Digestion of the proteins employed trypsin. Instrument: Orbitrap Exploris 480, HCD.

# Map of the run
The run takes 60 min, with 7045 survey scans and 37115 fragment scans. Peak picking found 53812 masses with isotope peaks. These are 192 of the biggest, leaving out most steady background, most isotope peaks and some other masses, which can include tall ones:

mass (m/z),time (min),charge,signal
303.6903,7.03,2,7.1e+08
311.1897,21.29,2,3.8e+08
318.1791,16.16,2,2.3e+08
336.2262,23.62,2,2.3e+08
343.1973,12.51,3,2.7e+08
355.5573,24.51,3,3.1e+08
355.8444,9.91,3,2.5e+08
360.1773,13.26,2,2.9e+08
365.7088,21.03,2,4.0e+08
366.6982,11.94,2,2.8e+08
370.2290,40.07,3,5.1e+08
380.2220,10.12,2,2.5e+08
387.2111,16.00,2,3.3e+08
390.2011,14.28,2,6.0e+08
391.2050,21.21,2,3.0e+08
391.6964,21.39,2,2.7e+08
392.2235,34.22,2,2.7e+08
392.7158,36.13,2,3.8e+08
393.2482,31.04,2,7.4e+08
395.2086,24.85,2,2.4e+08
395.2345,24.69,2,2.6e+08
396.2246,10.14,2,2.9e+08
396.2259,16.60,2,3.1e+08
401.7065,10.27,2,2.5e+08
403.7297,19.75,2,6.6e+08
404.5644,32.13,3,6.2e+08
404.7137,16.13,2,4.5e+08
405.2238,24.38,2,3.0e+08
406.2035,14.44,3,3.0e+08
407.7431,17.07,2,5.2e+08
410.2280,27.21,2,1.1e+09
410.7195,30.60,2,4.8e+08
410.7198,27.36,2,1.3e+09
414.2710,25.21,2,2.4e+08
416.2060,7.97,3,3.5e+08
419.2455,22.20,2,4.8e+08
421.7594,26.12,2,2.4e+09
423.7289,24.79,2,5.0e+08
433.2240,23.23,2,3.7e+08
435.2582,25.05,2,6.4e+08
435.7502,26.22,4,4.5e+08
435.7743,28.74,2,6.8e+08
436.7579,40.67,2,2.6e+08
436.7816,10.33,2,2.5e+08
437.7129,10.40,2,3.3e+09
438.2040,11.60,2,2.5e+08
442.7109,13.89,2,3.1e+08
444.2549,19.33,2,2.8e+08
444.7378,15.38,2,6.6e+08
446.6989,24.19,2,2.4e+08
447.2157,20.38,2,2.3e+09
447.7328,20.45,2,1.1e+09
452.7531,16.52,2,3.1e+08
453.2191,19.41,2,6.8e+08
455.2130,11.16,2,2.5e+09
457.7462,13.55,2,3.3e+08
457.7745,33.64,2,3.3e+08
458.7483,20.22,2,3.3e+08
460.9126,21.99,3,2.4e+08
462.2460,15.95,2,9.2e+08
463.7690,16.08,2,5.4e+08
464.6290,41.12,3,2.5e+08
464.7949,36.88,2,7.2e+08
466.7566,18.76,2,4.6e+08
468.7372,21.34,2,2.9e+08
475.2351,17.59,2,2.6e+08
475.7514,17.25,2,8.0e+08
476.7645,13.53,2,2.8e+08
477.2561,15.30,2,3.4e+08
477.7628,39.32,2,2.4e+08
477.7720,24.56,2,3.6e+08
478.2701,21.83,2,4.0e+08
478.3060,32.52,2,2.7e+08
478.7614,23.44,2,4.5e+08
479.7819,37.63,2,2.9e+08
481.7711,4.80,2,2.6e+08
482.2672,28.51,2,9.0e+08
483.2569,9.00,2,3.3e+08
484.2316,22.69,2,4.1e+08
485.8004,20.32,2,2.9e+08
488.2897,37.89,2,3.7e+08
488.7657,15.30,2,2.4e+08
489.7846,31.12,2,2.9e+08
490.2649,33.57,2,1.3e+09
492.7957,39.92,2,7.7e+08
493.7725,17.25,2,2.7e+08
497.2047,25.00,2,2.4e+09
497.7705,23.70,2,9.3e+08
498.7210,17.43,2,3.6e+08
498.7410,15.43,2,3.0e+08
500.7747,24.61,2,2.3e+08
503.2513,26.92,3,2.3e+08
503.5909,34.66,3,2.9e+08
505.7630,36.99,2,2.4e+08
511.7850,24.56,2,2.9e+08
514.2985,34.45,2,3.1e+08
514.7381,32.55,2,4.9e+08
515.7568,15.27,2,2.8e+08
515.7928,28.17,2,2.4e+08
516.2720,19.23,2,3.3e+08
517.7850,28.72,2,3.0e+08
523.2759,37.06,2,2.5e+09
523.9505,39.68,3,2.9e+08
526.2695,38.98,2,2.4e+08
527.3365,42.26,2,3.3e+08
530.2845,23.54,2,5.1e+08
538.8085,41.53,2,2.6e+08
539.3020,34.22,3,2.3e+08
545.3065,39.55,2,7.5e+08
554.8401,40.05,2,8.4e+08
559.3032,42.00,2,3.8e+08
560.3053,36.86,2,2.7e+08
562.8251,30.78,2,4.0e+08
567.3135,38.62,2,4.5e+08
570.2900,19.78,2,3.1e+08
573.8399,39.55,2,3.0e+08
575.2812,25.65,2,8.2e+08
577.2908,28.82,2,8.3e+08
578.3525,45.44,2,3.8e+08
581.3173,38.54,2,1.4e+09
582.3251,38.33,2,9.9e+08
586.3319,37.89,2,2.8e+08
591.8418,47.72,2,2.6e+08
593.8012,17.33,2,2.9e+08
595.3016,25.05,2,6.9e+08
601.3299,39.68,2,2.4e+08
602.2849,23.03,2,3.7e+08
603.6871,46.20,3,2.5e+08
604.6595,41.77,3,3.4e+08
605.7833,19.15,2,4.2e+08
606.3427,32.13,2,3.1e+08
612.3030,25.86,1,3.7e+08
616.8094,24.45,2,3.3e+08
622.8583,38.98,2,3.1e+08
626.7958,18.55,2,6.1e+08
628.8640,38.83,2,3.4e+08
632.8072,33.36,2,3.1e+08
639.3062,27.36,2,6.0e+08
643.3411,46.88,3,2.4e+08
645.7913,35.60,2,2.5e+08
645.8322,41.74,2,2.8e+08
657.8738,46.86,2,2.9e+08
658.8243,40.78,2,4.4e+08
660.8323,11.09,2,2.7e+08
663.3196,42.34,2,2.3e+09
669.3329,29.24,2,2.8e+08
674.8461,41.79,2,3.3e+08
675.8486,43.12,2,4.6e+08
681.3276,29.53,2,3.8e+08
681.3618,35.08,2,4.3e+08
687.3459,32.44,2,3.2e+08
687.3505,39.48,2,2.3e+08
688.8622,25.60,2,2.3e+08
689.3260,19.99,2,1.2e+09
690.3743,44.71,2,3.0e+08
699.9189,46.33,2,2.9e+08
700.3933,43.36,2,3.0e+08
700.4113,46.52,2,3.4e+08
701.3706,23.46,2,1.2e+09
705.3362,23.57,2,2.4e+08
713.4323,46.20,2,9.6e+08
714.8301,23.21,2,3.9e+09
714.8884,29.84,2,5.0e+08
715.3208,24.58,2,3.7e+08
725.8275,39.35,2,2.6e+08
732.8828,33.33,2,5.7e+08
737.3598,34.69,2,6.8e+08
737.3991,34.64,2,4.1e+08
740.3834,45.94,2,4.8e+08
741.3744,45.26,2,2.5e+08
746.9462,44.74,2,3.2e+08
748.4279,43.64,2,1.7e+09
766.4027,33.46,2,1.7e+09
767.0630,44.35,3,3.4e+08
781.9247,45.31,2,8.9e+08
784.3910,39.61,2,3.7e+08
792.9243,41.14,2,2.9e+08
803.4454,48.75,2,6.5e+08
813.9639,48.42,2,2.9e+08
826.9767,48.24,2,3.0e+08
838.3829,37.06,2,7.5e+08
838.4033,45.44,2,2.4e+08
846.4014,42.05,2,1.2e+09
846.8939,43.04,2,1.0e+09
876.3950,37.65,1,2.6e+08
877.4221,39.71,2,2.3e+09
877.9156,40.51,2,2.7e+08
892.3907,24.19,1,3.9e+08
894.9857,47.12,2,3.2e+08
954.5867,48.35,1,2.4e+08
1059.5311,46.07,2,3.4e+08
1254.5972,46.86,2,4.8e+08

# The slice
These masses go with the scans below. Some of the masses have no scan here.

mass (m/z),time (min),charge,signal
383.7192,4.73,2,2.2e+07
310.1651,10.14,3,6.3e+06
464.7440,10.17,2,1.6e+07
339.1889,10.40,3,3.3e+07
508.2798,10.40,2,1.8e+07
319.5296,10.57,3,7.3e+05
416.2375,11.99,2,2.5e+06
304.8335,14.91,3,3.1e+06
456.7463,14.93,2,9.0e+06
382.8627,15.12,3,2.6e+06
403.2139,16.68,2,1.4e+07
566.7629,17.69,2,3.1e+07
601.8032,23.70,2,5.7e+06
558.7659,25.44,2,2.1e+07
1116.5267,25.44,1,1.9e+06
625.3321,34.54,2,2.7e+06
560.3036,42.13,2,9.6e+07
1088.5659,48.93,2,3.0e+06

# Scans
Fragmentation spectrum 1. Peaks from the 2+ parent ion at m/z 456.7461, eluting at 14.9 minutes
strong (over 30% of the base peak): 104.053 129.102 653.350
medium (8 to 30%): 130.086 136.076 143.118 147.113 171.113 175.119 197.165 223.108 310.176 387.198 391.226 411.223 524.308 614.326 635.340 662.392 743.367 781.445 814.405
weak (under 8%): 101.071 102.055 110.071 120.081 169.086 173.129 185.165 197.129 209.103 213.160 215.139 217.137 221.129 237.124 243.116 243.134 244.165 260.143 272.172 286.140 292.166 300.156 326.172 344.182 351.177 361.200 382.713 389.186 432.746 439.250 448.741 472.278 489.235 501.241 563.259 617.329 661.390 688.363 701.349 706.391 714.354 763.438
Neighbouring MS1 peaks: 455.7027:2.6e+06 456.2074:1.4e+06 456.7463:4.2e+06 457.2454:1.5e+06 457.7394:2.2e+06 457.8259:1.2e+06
Peptide: MKELTYK (99%)
Matched peaks: y1 = 147.113, y2 = 310.176, y3 = 411.223, y4 = 524.308, y5 = 653.350, y6 = 781.445, y6^2 = 391.226, b2 = 260.143, b3 = 389.186, y1-H2O = 129.102, y1-NH3 = 130.086, y2-H2O = 292.166, y5-H2O = 635.340, y6-H2O = 763.438, y6-NH3^2 = 382.713, b2-NH3 = 243.116, internal LT-H2O = 197.129, internal LT = 215.139, internal EL = 243.134, internal ELT-H2O = 326.172, internal ELT = 344.182, internal KELT = 472.278, imm. E = 102.055, imm. M = 104.053, imm. Y = 136.076

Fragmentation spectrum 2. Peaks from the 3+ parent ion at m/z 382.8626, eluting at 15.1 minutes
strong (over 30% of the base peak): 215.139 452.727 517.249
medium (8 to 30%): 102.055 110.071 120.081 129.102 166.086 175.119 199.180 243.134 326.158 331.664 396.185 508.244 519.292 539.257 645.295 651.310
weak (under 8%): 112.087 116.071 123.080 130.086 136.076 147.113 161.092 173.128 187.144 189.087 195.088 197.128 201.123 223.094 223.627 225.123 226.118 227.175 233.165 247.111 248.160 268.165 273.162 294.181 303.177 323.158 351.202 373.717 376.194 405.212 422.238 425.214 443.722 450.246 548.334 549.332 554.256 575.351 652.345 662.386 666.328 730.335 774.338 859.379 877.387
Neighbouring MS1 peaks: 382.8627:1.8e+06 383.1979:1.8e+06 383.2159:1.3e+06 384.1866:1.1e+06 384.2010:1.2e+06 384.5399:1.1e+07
Peptide: IELESERDR (99%)
Matched peaks: y1 = 175.119, y3^2 = 223.627, y5^2 = 331.664, y6^2 = 396.185, y7^2 = 452.727, y8^2 = 517.249, b2 = 243.134, y5-NH3 = 645.295, y6-NH3 = 774.338, y7-H2O^2 = 443.722, y8-H2O^2 = 508.244, b2-H2O = 225.123, a2 = 215.139, imm. E = 102.055, imm. R-NH3 = 112.087

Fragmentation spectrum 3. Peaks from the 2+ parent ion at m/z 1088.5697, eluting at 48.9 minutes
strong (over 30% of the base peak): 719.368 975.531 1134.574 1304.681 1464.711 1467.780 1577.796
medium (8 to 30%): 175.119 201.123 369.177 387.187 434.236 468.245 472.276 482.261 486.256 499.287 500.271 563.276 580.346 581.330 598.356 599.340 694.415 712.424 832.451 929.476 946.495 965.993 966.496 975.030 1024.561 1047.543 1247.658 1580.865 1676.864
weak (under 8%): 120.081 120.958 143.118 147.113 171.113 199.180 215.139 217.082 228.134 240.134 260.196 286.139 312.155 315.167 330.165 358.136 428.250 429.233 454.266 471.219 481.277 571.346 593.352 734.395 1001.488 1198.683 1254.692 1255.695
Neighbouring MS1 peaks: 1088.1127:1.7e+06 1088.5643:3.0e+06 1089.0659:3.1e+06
Peptide: GIDTIVLC(cam)GISTNIGVESTAR (99%)
Matched peaks: y1 = 175.119, y4 = 434.236, y5 = 563.276, y7 = 719.368, y8 = 832.451, y9 = 946.495, y10 = 1047.543, y11 = 1134.574, y12 = 1247.658, y13 = 1304.681, y14 = 1464.711, y15 = 1577.796, y16 = 1676.864, b2 = 171.113, b3 = 286.139, b4 = 387.187, b5 = 500.271, b6 = 599.340, b7 = 712.424, b9 = 929.476, b4-H2O = 369.177, b5-H2O = 482.261, b6-H2O = 581.330, b7-H2O = 694.415, a2 = 143.118, a5 = 472.276, a6 = 571.346, internal IS = 201.123, internal TI = 215.139, internal DT = 217.082, internal NI = 228.134, internal IDT-H2O = 312.155, internal IDT = 330.165, internal DTIV = 429.233

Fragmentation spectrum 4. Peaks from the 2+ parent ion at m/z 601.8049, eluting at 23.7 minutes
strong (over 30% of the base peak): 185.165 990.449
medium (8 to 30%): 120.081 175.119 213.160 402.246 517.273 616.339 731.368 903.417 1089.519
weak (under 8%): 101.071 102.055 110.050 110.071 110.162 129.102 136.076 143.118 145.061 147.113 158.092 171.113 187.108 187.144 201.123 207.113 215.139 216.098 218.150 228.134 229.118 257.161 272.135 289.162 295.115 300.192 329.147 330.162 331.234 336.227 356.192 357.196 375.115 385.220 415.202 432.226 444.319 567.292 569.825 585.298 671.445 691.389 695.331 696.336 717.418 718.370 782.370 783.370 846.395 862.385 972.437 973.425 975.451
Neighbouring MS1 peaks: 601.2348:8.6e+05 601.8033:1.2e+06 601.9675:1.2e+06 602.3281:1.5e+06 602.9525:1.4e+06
Peptide: IVSGDDVDLNR (99%)
Matched peaks: y1 = 175.119, y2 = 289.162, y3 = 402.246, y4 = 517.273, y5 = 616.339, y6 = 731.368, y7 = 846.395, y8 = 903.417, y9 = 990.449, y10 = 1089.519, b2 = 213.160, b3 = 300.192, y1-NH3 = 158.092, y2-NH3 = 272.135, y3-NH3 = 385.220, y9-H2O = 972.437, y9-NH3 = 973.425, a2 = 185.165, internal SG = 145.061, internal VS = 187.108, internal DL-CO = 201.123, internal LN = 228.134, internal DL = 229.118, internal SGDD = 375.115

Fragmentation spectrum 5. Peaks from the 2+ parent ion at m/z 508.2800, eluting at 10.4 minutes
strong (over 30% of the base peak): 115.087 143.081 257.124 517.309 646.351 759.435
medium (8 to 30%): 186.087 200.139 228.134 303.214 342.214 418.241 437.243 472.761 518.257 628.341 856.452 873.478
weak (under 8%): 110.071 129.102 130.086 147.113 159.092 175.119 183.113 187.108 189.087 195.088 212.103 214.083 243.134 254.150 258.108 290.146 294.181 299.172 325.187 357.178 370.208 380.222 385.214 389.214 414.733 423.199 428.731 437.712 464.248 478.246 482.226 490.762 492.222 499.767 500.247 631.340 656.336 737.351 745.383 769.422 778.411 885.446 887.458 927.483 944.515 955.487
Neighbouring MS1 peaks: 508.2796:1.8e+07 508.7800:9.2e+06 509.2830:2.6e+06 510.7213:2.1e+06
Peptide: AANIEVDRK (99%)
Matched peaks: y1 = 147.113, y2 = 303.214, y3 = 418.241, y4 = 517.309, y5 = 646.351, y6 = 759.435, y6^2 = 380.222, y7 = 873.478, y7^2 = 437.243, y8 = 944.515, y8^2 = 472.761, b2 = 143.081, b3 = 257.124, b4 = 370.208, y1-H2O = 129.102, y1-NH3 = 130.086, y5-H2O = 628.341, y7-NH3 = 856.452, y7-NH3^2 = 428.731, y8-NH3 = 927.483, y8-NH3^2 = 464.248, b5-NH3 = 482.226, a2 = 115.087, a4 = 342.214, p-NH3^2 = 499.767, internal AN = 186.087, internal NI-CO = 200.139, internal NI = 228.134, internal IE = 243.134, internal ANI = 299.172, internal NIE = 357.178, internal EVDR = 500.247

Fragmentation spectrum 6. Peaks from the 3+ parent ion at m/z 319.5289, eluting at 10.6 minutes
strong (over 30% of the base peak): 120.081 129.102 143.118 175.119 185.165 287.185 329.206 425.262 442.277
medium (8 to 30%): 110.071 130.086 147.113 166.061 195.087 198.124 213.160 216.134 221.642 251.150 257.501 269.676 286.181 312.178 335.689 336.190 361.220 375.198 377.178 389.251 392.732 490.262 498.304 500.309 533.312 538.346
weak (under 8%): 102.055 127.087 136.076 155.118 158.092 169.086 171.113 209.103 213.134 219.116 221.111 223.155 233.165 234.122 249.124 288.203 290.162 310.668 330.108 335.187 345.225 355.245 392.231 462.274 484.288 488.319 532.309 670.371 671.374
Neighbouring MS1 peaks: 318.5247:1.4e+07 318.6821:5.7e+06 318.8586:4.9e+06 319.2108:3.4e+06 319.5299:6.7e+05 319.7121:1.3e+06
Peptide: no confident match

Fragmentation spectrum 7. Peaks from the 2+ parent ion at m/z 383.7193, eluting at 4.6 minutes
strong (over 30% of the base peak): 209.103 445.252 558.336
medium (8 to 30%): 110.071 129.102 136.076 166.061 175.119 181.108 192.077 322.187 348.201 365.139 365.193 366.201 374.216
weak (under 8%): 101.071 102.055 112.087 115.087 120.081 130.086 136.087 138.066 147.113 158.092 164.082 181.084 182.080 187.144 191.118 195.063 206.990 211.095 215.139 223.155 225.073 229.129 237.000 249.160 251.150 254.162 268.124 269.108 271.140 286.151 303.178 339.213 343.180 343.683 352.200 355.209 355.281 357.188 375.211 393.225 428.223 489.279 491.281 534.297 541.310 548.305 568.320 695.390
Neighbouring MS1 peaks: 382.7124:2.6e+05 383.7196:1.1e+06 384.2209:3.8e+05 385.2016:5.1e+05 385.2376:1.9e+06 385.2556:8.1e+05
Peptide: AHLAAQR (99%)
Matched peaks: y1 = 175.119, y2 = 303.178, y3 = 374.216, y4 = 445.252, y5 = 558.336, y6 = 695.390, y6^2 = 348.201, b2 = 209.103, b3 = 322.187, b4 = 393.225, y1-NH3 = 158.092, y2-NH3 = 286.151, y3-NH3 = 357.188, y4-NH3 = 428.223, y5-NH3 = 541.310, a2 = 181.108, internal HL-CO = 223.155, internal HL = 251.150, internal AAQ = 271.140, imm. Q = 101.071, imm. H = 110.071, imm. R-NH3 = 112.087

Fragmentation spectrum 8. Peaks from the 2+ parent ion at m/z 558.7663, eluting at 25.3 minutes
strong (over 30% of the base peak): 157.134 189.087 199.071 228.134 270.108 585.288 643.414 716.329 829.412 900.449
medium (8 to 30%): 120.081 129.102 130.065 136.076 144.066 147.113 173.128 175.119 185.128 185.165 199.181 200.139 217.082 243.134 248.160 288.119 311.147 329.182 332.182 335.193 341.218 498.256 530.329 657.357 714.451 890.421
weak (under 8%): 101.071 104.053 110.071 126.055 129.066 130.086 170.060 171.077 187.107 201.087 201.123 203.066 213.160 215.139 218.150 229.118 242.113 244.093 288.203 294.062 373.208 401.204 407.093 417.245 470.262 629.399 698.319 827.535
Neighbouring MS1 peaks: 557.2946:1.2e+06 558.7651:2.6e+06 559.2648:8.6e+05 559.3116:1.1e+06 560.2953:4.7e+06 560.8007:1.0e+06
Peptide: DTAIMSYSTK (99%)
Matched peaks: y1 = 147.113, y2 = 248.160, y3 = 335.193, y4 = 498.256, y5 = 585.288, y6 = 716.329, y7 = 829.412, y8 = 900.449, b2 = 217.082, b3 = 288.119, b4 = 401.204, y1-H2O = 129.102, y1-NH3 = 130.086, y6-H2O = 698.319, b2-H2O = 199.071, b3-H2O = 270.108, a2 = 189.087, a4 = 373.208, internal AI-CO = 157.134, internal AI = 185.128, imm. M = 104.053, imm. Y = 136.076

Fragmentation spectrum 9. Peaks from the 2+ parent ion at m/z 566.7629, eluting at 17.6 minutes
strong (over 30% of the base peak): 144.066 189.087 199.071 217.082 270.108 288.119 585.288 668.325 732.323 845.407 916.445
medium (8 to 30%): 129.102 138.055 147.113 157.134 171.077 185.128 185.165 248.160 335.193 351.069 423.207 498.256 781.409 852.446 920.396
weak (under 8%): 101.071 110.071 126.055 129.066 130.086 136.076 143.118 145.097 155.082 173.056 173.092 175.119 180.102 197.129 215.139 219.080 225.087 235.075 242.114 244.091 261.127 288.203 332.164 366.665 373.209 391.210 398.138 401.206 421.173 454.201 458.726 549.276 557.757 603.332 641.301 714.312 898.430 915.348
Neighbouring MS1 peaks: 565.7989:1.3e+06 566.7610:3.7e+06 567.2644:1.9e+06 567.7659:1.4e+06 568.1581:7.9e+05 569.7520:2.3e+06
Against scan 8, the neutral mass is about 15.99 Da heavier. Shared peaks include that scan's b2, b3, b4, y1, y2, y3, y4 and y5. Shifted by that mass: scan 8's y6 to 732.323, y7 to 845.407, y8 to 916.445.
Peptide: DTAIM(ox)SYSTK (99%)
Matched peaks: y1 = 147.113, y2 = 248.160, y3 = 335.193, y4 = 498.256, y5 = 585.288, y6 = 732.323, y6^2 = 366.665, y7 = 845.407, y7^2 = 423.207, y8 = 916.445, y8^2 = 458.726, b2 = 217.082, b3 = 288.119, b4 = 401.206, y1-H2O = 129.102, y1-NH3 = 130.086, y6-CH4SO = 668.325, y6-H2O = 714.312, y7-CH4SO = 781.409, y7-CH4SO^2 = 391.210, y8-CH4SO = 852.446, y8-H2O = 898.430, b2-H2O = 199.071, b3-H2O = 270.108, a2 = 189.087, a4 = 373.209, p-H2O^2 = 557.757, internal TA-CO = 145.097, internal TA-H2O = 155.082, internal AI-CO = 157.134, internal TA = 173.092, internal AI = 185.128, internal M(ox)S = 235.075, internal IM(ox) = 261.127, internal AIM(ox) = 332.164, internal M(ox)SY = 398.138, imm. Y = 136.076

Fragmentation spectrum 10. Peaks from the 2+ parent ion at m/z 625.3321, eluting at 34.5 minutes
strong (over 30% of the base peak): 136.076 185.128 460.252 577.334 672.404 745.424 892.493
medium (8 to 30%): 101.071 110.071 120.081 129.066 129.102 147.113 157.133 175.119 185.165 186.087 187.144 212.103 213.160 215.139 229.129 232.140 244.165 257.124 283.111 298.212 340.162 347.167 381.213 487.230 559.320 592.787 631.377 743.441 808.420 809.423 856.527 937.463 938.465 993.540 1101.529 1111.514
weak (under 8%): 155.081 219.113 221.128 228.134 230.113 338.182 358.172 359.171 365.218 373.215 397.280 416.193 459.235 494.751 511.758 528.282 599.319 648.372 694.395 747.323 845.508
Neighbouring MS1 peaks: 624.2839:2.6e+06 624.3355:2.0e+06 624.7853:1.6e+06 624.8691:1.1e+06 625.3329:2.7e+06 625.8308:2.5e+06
Peptide: GAGATFPAPVYAK (99%)
Matched peaks: y1 = 147.113, y3 = 381.213, y5 = 577.334, y6 = 648.372, y7 = 745.424, y7^2 = 373.215, y8 = 892.493, y9 = 993.540, b2 = 129.066, b3 = 186.087, b4 = 257.124, b5 = 358.172, y1-H2O = 129.102, b5-H2O = 340.162, b6-H2O = 487.230, a2 = 101.071, a4 = 229.129, internal GAT-H2O = 212.103, internal GAT = 230.113, internal PAPV = 365.218, internal PAPVY = 528.282, internal PAPVYA = 599.319, imm. F = 120.081, imm. Y = 136.076

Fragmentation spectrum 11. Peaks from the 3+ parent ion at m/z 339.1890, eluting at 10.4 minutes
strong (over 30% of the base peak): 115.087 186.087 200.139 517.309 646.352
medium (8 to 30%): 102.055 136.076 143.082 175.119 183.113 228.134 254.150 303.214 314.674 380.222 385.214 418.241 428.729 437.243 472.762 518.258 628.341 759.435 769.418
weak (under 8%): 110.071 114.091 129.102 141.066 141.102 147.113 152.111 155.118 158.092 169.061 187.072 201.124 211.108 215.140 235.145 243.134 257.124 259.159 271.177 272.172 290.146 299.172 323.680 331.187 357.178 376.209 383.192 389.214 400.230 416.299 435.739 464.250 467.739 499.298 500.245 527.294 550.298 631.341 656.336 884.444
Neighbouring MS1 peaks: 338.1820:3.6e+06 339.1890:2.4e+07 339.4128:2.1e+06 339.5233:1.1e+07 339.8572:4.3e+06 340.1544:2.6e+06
Same neutral mass as scan 5, at another charge and at about the same time. The peaks in common include scan 5's y2, y3, y4, y5, y6, y6^2, y7^2 and y8^2.
Peptide: AANIEVDRK (99%)
Matched peaks: y1 = 147.113, y2 = 303.214, y2^2 = 152.111, y3 = 418.241, y4 = 517.309, y4^2 = 259.159, y5 = 646.352, y5^2 = 323.680, y6 = 759.435, y6^2 = 380.222, y7^2 = 437.243, y8^2 = 472.762, b2 = 143.082, b3 = 257.124, y1-H2O = 129.102, y3-H2O = 400.230, y4-H2O = 499.298, y5-H2O = 628.341, y5-H2O^2 = 314.674, y7-NH3^2 = 428.729, y8-NH3^2 = 464.250, a2 = 115.087, internal AN-CO = 158.092, internal AN = 186.087, internal NI-CO = 200.139, internal IE-CO = 215.140, internal NI = 228.134, internal IE = 243.134, internal ANI = 299.172, internal NIE = 357.178, internal EVDR = 500.245, imm. E = 102.055

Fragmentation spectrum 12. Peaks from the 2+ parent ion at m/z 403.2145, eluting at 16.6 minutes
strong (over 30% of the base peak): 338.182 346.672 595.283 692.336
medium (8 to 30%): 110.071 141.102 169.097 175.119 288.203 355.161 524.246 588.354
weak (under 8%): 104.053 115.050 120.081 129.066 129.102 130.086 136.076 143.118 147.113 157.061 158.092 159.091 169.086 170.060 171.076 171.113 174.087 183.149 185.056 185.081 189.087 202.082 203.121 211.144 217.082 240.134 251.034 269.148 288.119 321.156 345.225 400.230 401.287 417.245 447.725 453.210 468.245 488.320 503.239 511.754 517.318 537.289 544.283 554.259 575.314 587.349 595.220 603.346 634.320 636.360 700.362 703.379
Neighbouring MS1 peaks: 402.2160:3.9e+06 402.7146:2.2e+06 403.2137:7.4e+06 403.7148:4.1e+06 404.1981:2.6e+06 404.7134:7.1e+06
Peptide: IPAADYR (98%)
Matched peaks: y1 = 175.119, y2 = 338.182, y3 = 453.210, y4 = 524.246, y5 = 595.283, y6 = 692.336, y6^2 = 346.672, b2 = 211.144, b5 = 468.245, y1-NH3 = 158.092, y2-NH3 = 321.156, a2 = 183.149, internal PA-CO = 141.102, internal PA = 169.097, internal PAA = 240.134, internal PAAD = 355.161, imm. Y = 136.076

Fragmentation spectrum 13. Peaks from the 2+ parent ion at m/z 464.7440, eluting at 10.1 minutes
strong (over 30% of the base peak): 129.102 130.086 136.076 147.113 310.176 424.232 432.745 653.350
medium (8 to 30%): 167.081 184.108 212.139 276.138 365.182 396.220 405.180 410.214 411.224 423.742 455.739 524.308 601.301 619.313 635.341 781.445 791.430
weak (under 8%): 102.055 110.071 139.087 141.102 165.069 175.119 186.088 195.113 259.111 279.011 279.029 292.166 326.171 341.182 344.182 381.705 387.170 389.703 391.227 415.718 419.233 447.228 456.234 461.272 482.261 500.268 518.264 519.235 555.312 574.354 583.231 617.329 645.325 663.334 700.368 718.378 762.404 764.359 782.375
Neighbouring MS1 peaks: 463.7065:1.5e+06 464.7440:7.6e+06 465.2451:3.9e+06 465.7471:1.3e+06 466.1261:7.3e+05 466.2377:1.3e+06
Compared with scan 1, the neutral mass is about 16.00 Da heavier. Recurring here: that scan's y1, y2, y3, y4, y5, y6 and y6^2. Shifted by that mass: that scan's b2 to 276.138, b3 to 405.180.
Peptide: M(ox)KELTYK (99%)
Matched peaks: y1 = 147.113, y2 = 310.176, y3 = 411.224, y4 = 524.308, y5 = 653.350, y6 = 781.445, y6^2 = 391.227, b2 = 276.138, b3 = 405.180, b4 = 518.264, b5 = 619.313, b6 = 782.375, y1-H2O = 129.102, y1-NH3 = 130.086, y2-H2O = 292.166, y5-H2O = 635.341, b2-CH4SO = 212.139, b2-NH3 = 259.111, b3-CH4SO = 341.182, b3-H2O = 387.170, b5-CH4SO = 555.312, b5-H2O = 601.301, b6-CH4SO = 718.378, b6-H2O = 764.359, p-CH4SO^2 = 432.745, p-H2O^2 = 455.739, p-NH3^2 = 456.234, internal ELT-H2O = 326.171, internal ELT = 344.182, imm. E = 102.055, imm. Y = 136.076

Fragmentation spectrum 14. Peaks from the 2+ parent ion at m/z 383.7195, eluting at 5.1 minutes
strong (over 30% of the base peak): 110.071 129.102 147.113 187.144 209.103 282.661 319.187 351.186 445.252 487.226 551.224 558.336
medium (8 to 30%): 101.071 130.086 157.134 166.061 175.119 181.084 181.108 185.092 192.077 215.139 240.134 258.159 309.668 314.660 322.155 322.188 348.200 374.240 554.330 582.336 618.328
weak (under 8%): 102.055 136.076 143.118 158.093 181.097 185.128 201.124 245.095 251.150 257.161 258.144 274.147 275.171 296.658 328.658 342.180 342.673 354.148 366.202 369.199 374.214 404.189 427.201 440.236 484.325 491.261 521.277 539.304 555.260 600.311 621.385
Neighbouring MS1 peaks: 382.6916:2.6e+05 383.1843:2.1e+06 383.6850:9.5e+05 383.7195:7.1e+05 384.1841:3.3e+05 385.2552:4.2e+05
The same precursor as scan 7. The peaks in common include that scan's b2, b3, y1, y3, y4, y5 and y6^2.
Peptide: AHLAAQR (95%)
Matched peaks: y1 = 175.119, y3 = 374.214, y4 = 445.252, y5 = 558.336, y6^2 = 348.200, b2 = 209.103, b3 = 322.188, y1-NH3 = 158.093, a2 = 181.108, imm. Q = 101.071, imm. H = 110.071

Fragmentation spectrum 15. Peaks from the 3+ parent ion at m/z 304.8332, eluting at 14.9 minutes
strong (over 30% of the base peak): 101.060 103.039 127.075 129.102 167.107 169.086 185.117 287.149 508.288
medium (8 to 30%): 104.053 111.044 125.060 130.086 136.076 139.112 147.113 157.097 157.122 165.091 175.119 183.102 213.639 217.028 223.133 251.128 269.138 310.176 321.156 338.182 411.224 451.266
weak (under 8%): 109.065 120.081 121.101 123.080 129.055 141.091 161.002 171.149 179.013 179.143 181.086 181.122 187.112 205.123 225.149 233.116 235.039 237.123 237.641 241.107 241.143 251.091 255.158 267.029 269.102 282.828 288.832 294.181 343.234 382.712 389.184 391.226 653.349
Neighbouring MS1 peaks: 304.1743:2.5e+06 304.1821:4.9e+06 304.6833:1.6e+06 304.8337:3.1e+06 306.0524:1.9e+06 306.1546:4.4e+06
The same neutral mass as scan 1, at another charge and at about the same time. Recurring here: that scan's b3, y1, y2, y3, y5 and y6^2.
Peptide: MKELTYK (90%)
Matched peaks: y1 = 147.113, y2 = 310.176, y3 = 411.224, y5 = 653.349, y6^2 = 391.226, b3 = 389.184, y1-H2O = 129.102, y1-NH3 = 130.086, y6-NH3^2 = 382.712, imm. M = 104.053, imm. Y = 136.076

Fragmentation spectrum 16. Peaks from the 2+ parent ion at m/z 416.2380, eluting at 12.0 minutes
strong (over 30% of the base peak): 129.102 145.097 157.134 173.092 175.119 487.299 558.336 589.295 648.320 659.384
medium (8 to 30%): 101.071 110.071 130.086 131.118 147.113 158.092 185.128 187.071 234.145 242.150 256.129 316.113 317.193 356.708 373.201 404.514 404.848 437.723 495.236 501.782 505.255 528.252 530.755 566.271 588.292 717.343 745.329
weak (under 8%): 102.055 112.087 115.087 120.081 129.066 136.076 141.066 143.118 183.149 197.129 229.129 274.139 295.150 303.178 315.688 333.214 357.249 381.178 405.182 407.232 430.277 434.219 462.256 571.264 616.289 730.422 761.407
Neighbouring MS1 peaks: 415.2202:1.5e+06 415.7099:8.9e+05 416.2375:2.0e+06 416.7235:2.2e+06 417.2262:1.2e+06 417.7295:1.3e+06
Peptide: TATAGLAAR (99%)
Matched peaks: y1 = 175.119, y3 = 317.193, y4 = 430.277, y5 = 487.299, y6 = 558.336, y7 = 659.384, y8 = 730.422, b2 = 173.092, b3 = 274.139, y1-NH3 = 158.092, y2-NH3 = 229.129, y8-H2O^2 = 356.708, b3-H2O = 256.129, a2 = 145.097, p-H2O^2 = 407.232, imm. R-NH3 = 112.087
Likely co-fragmented peptide: ALGEEVSK (2+), giving y1 = 147.113, b2 = 185.128, y2 = 234.145, b3 = 242.150, y3 = 333.214, y4 = 462.256, y6 = 648.320, y7 = 761.407

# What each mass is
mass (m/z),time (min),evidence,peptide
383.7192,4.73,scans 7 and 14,AHLAAQR
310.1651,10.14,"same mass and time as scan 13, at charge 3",M(ox)KELTYK
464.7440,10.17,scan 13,M(ox)KELTYK
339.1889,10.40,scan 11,AANIEVDRK
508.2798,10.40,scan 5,AANIEVDRK
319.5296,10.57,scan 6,unknown
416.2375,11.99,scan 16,TATAGLAAR
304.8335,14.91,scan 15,MKELTYK
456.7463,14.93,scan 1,MKELTYK
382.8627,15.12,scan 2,IELESERDR
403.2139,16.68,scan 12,IPAADYR
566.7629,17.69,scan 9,DTAIM(ox)SYSTK
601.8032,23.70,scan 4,IVSGDDVDLNR
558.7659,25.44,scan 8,DTAIMSYSTK
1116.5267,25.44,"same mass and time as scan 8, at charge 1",DTAIMSYSTK
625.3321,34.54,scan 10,GAGATFPAPVYAK
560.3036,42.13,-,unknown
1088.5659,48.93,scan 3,GIDTIVLC(cam)GISTNIGVESTAR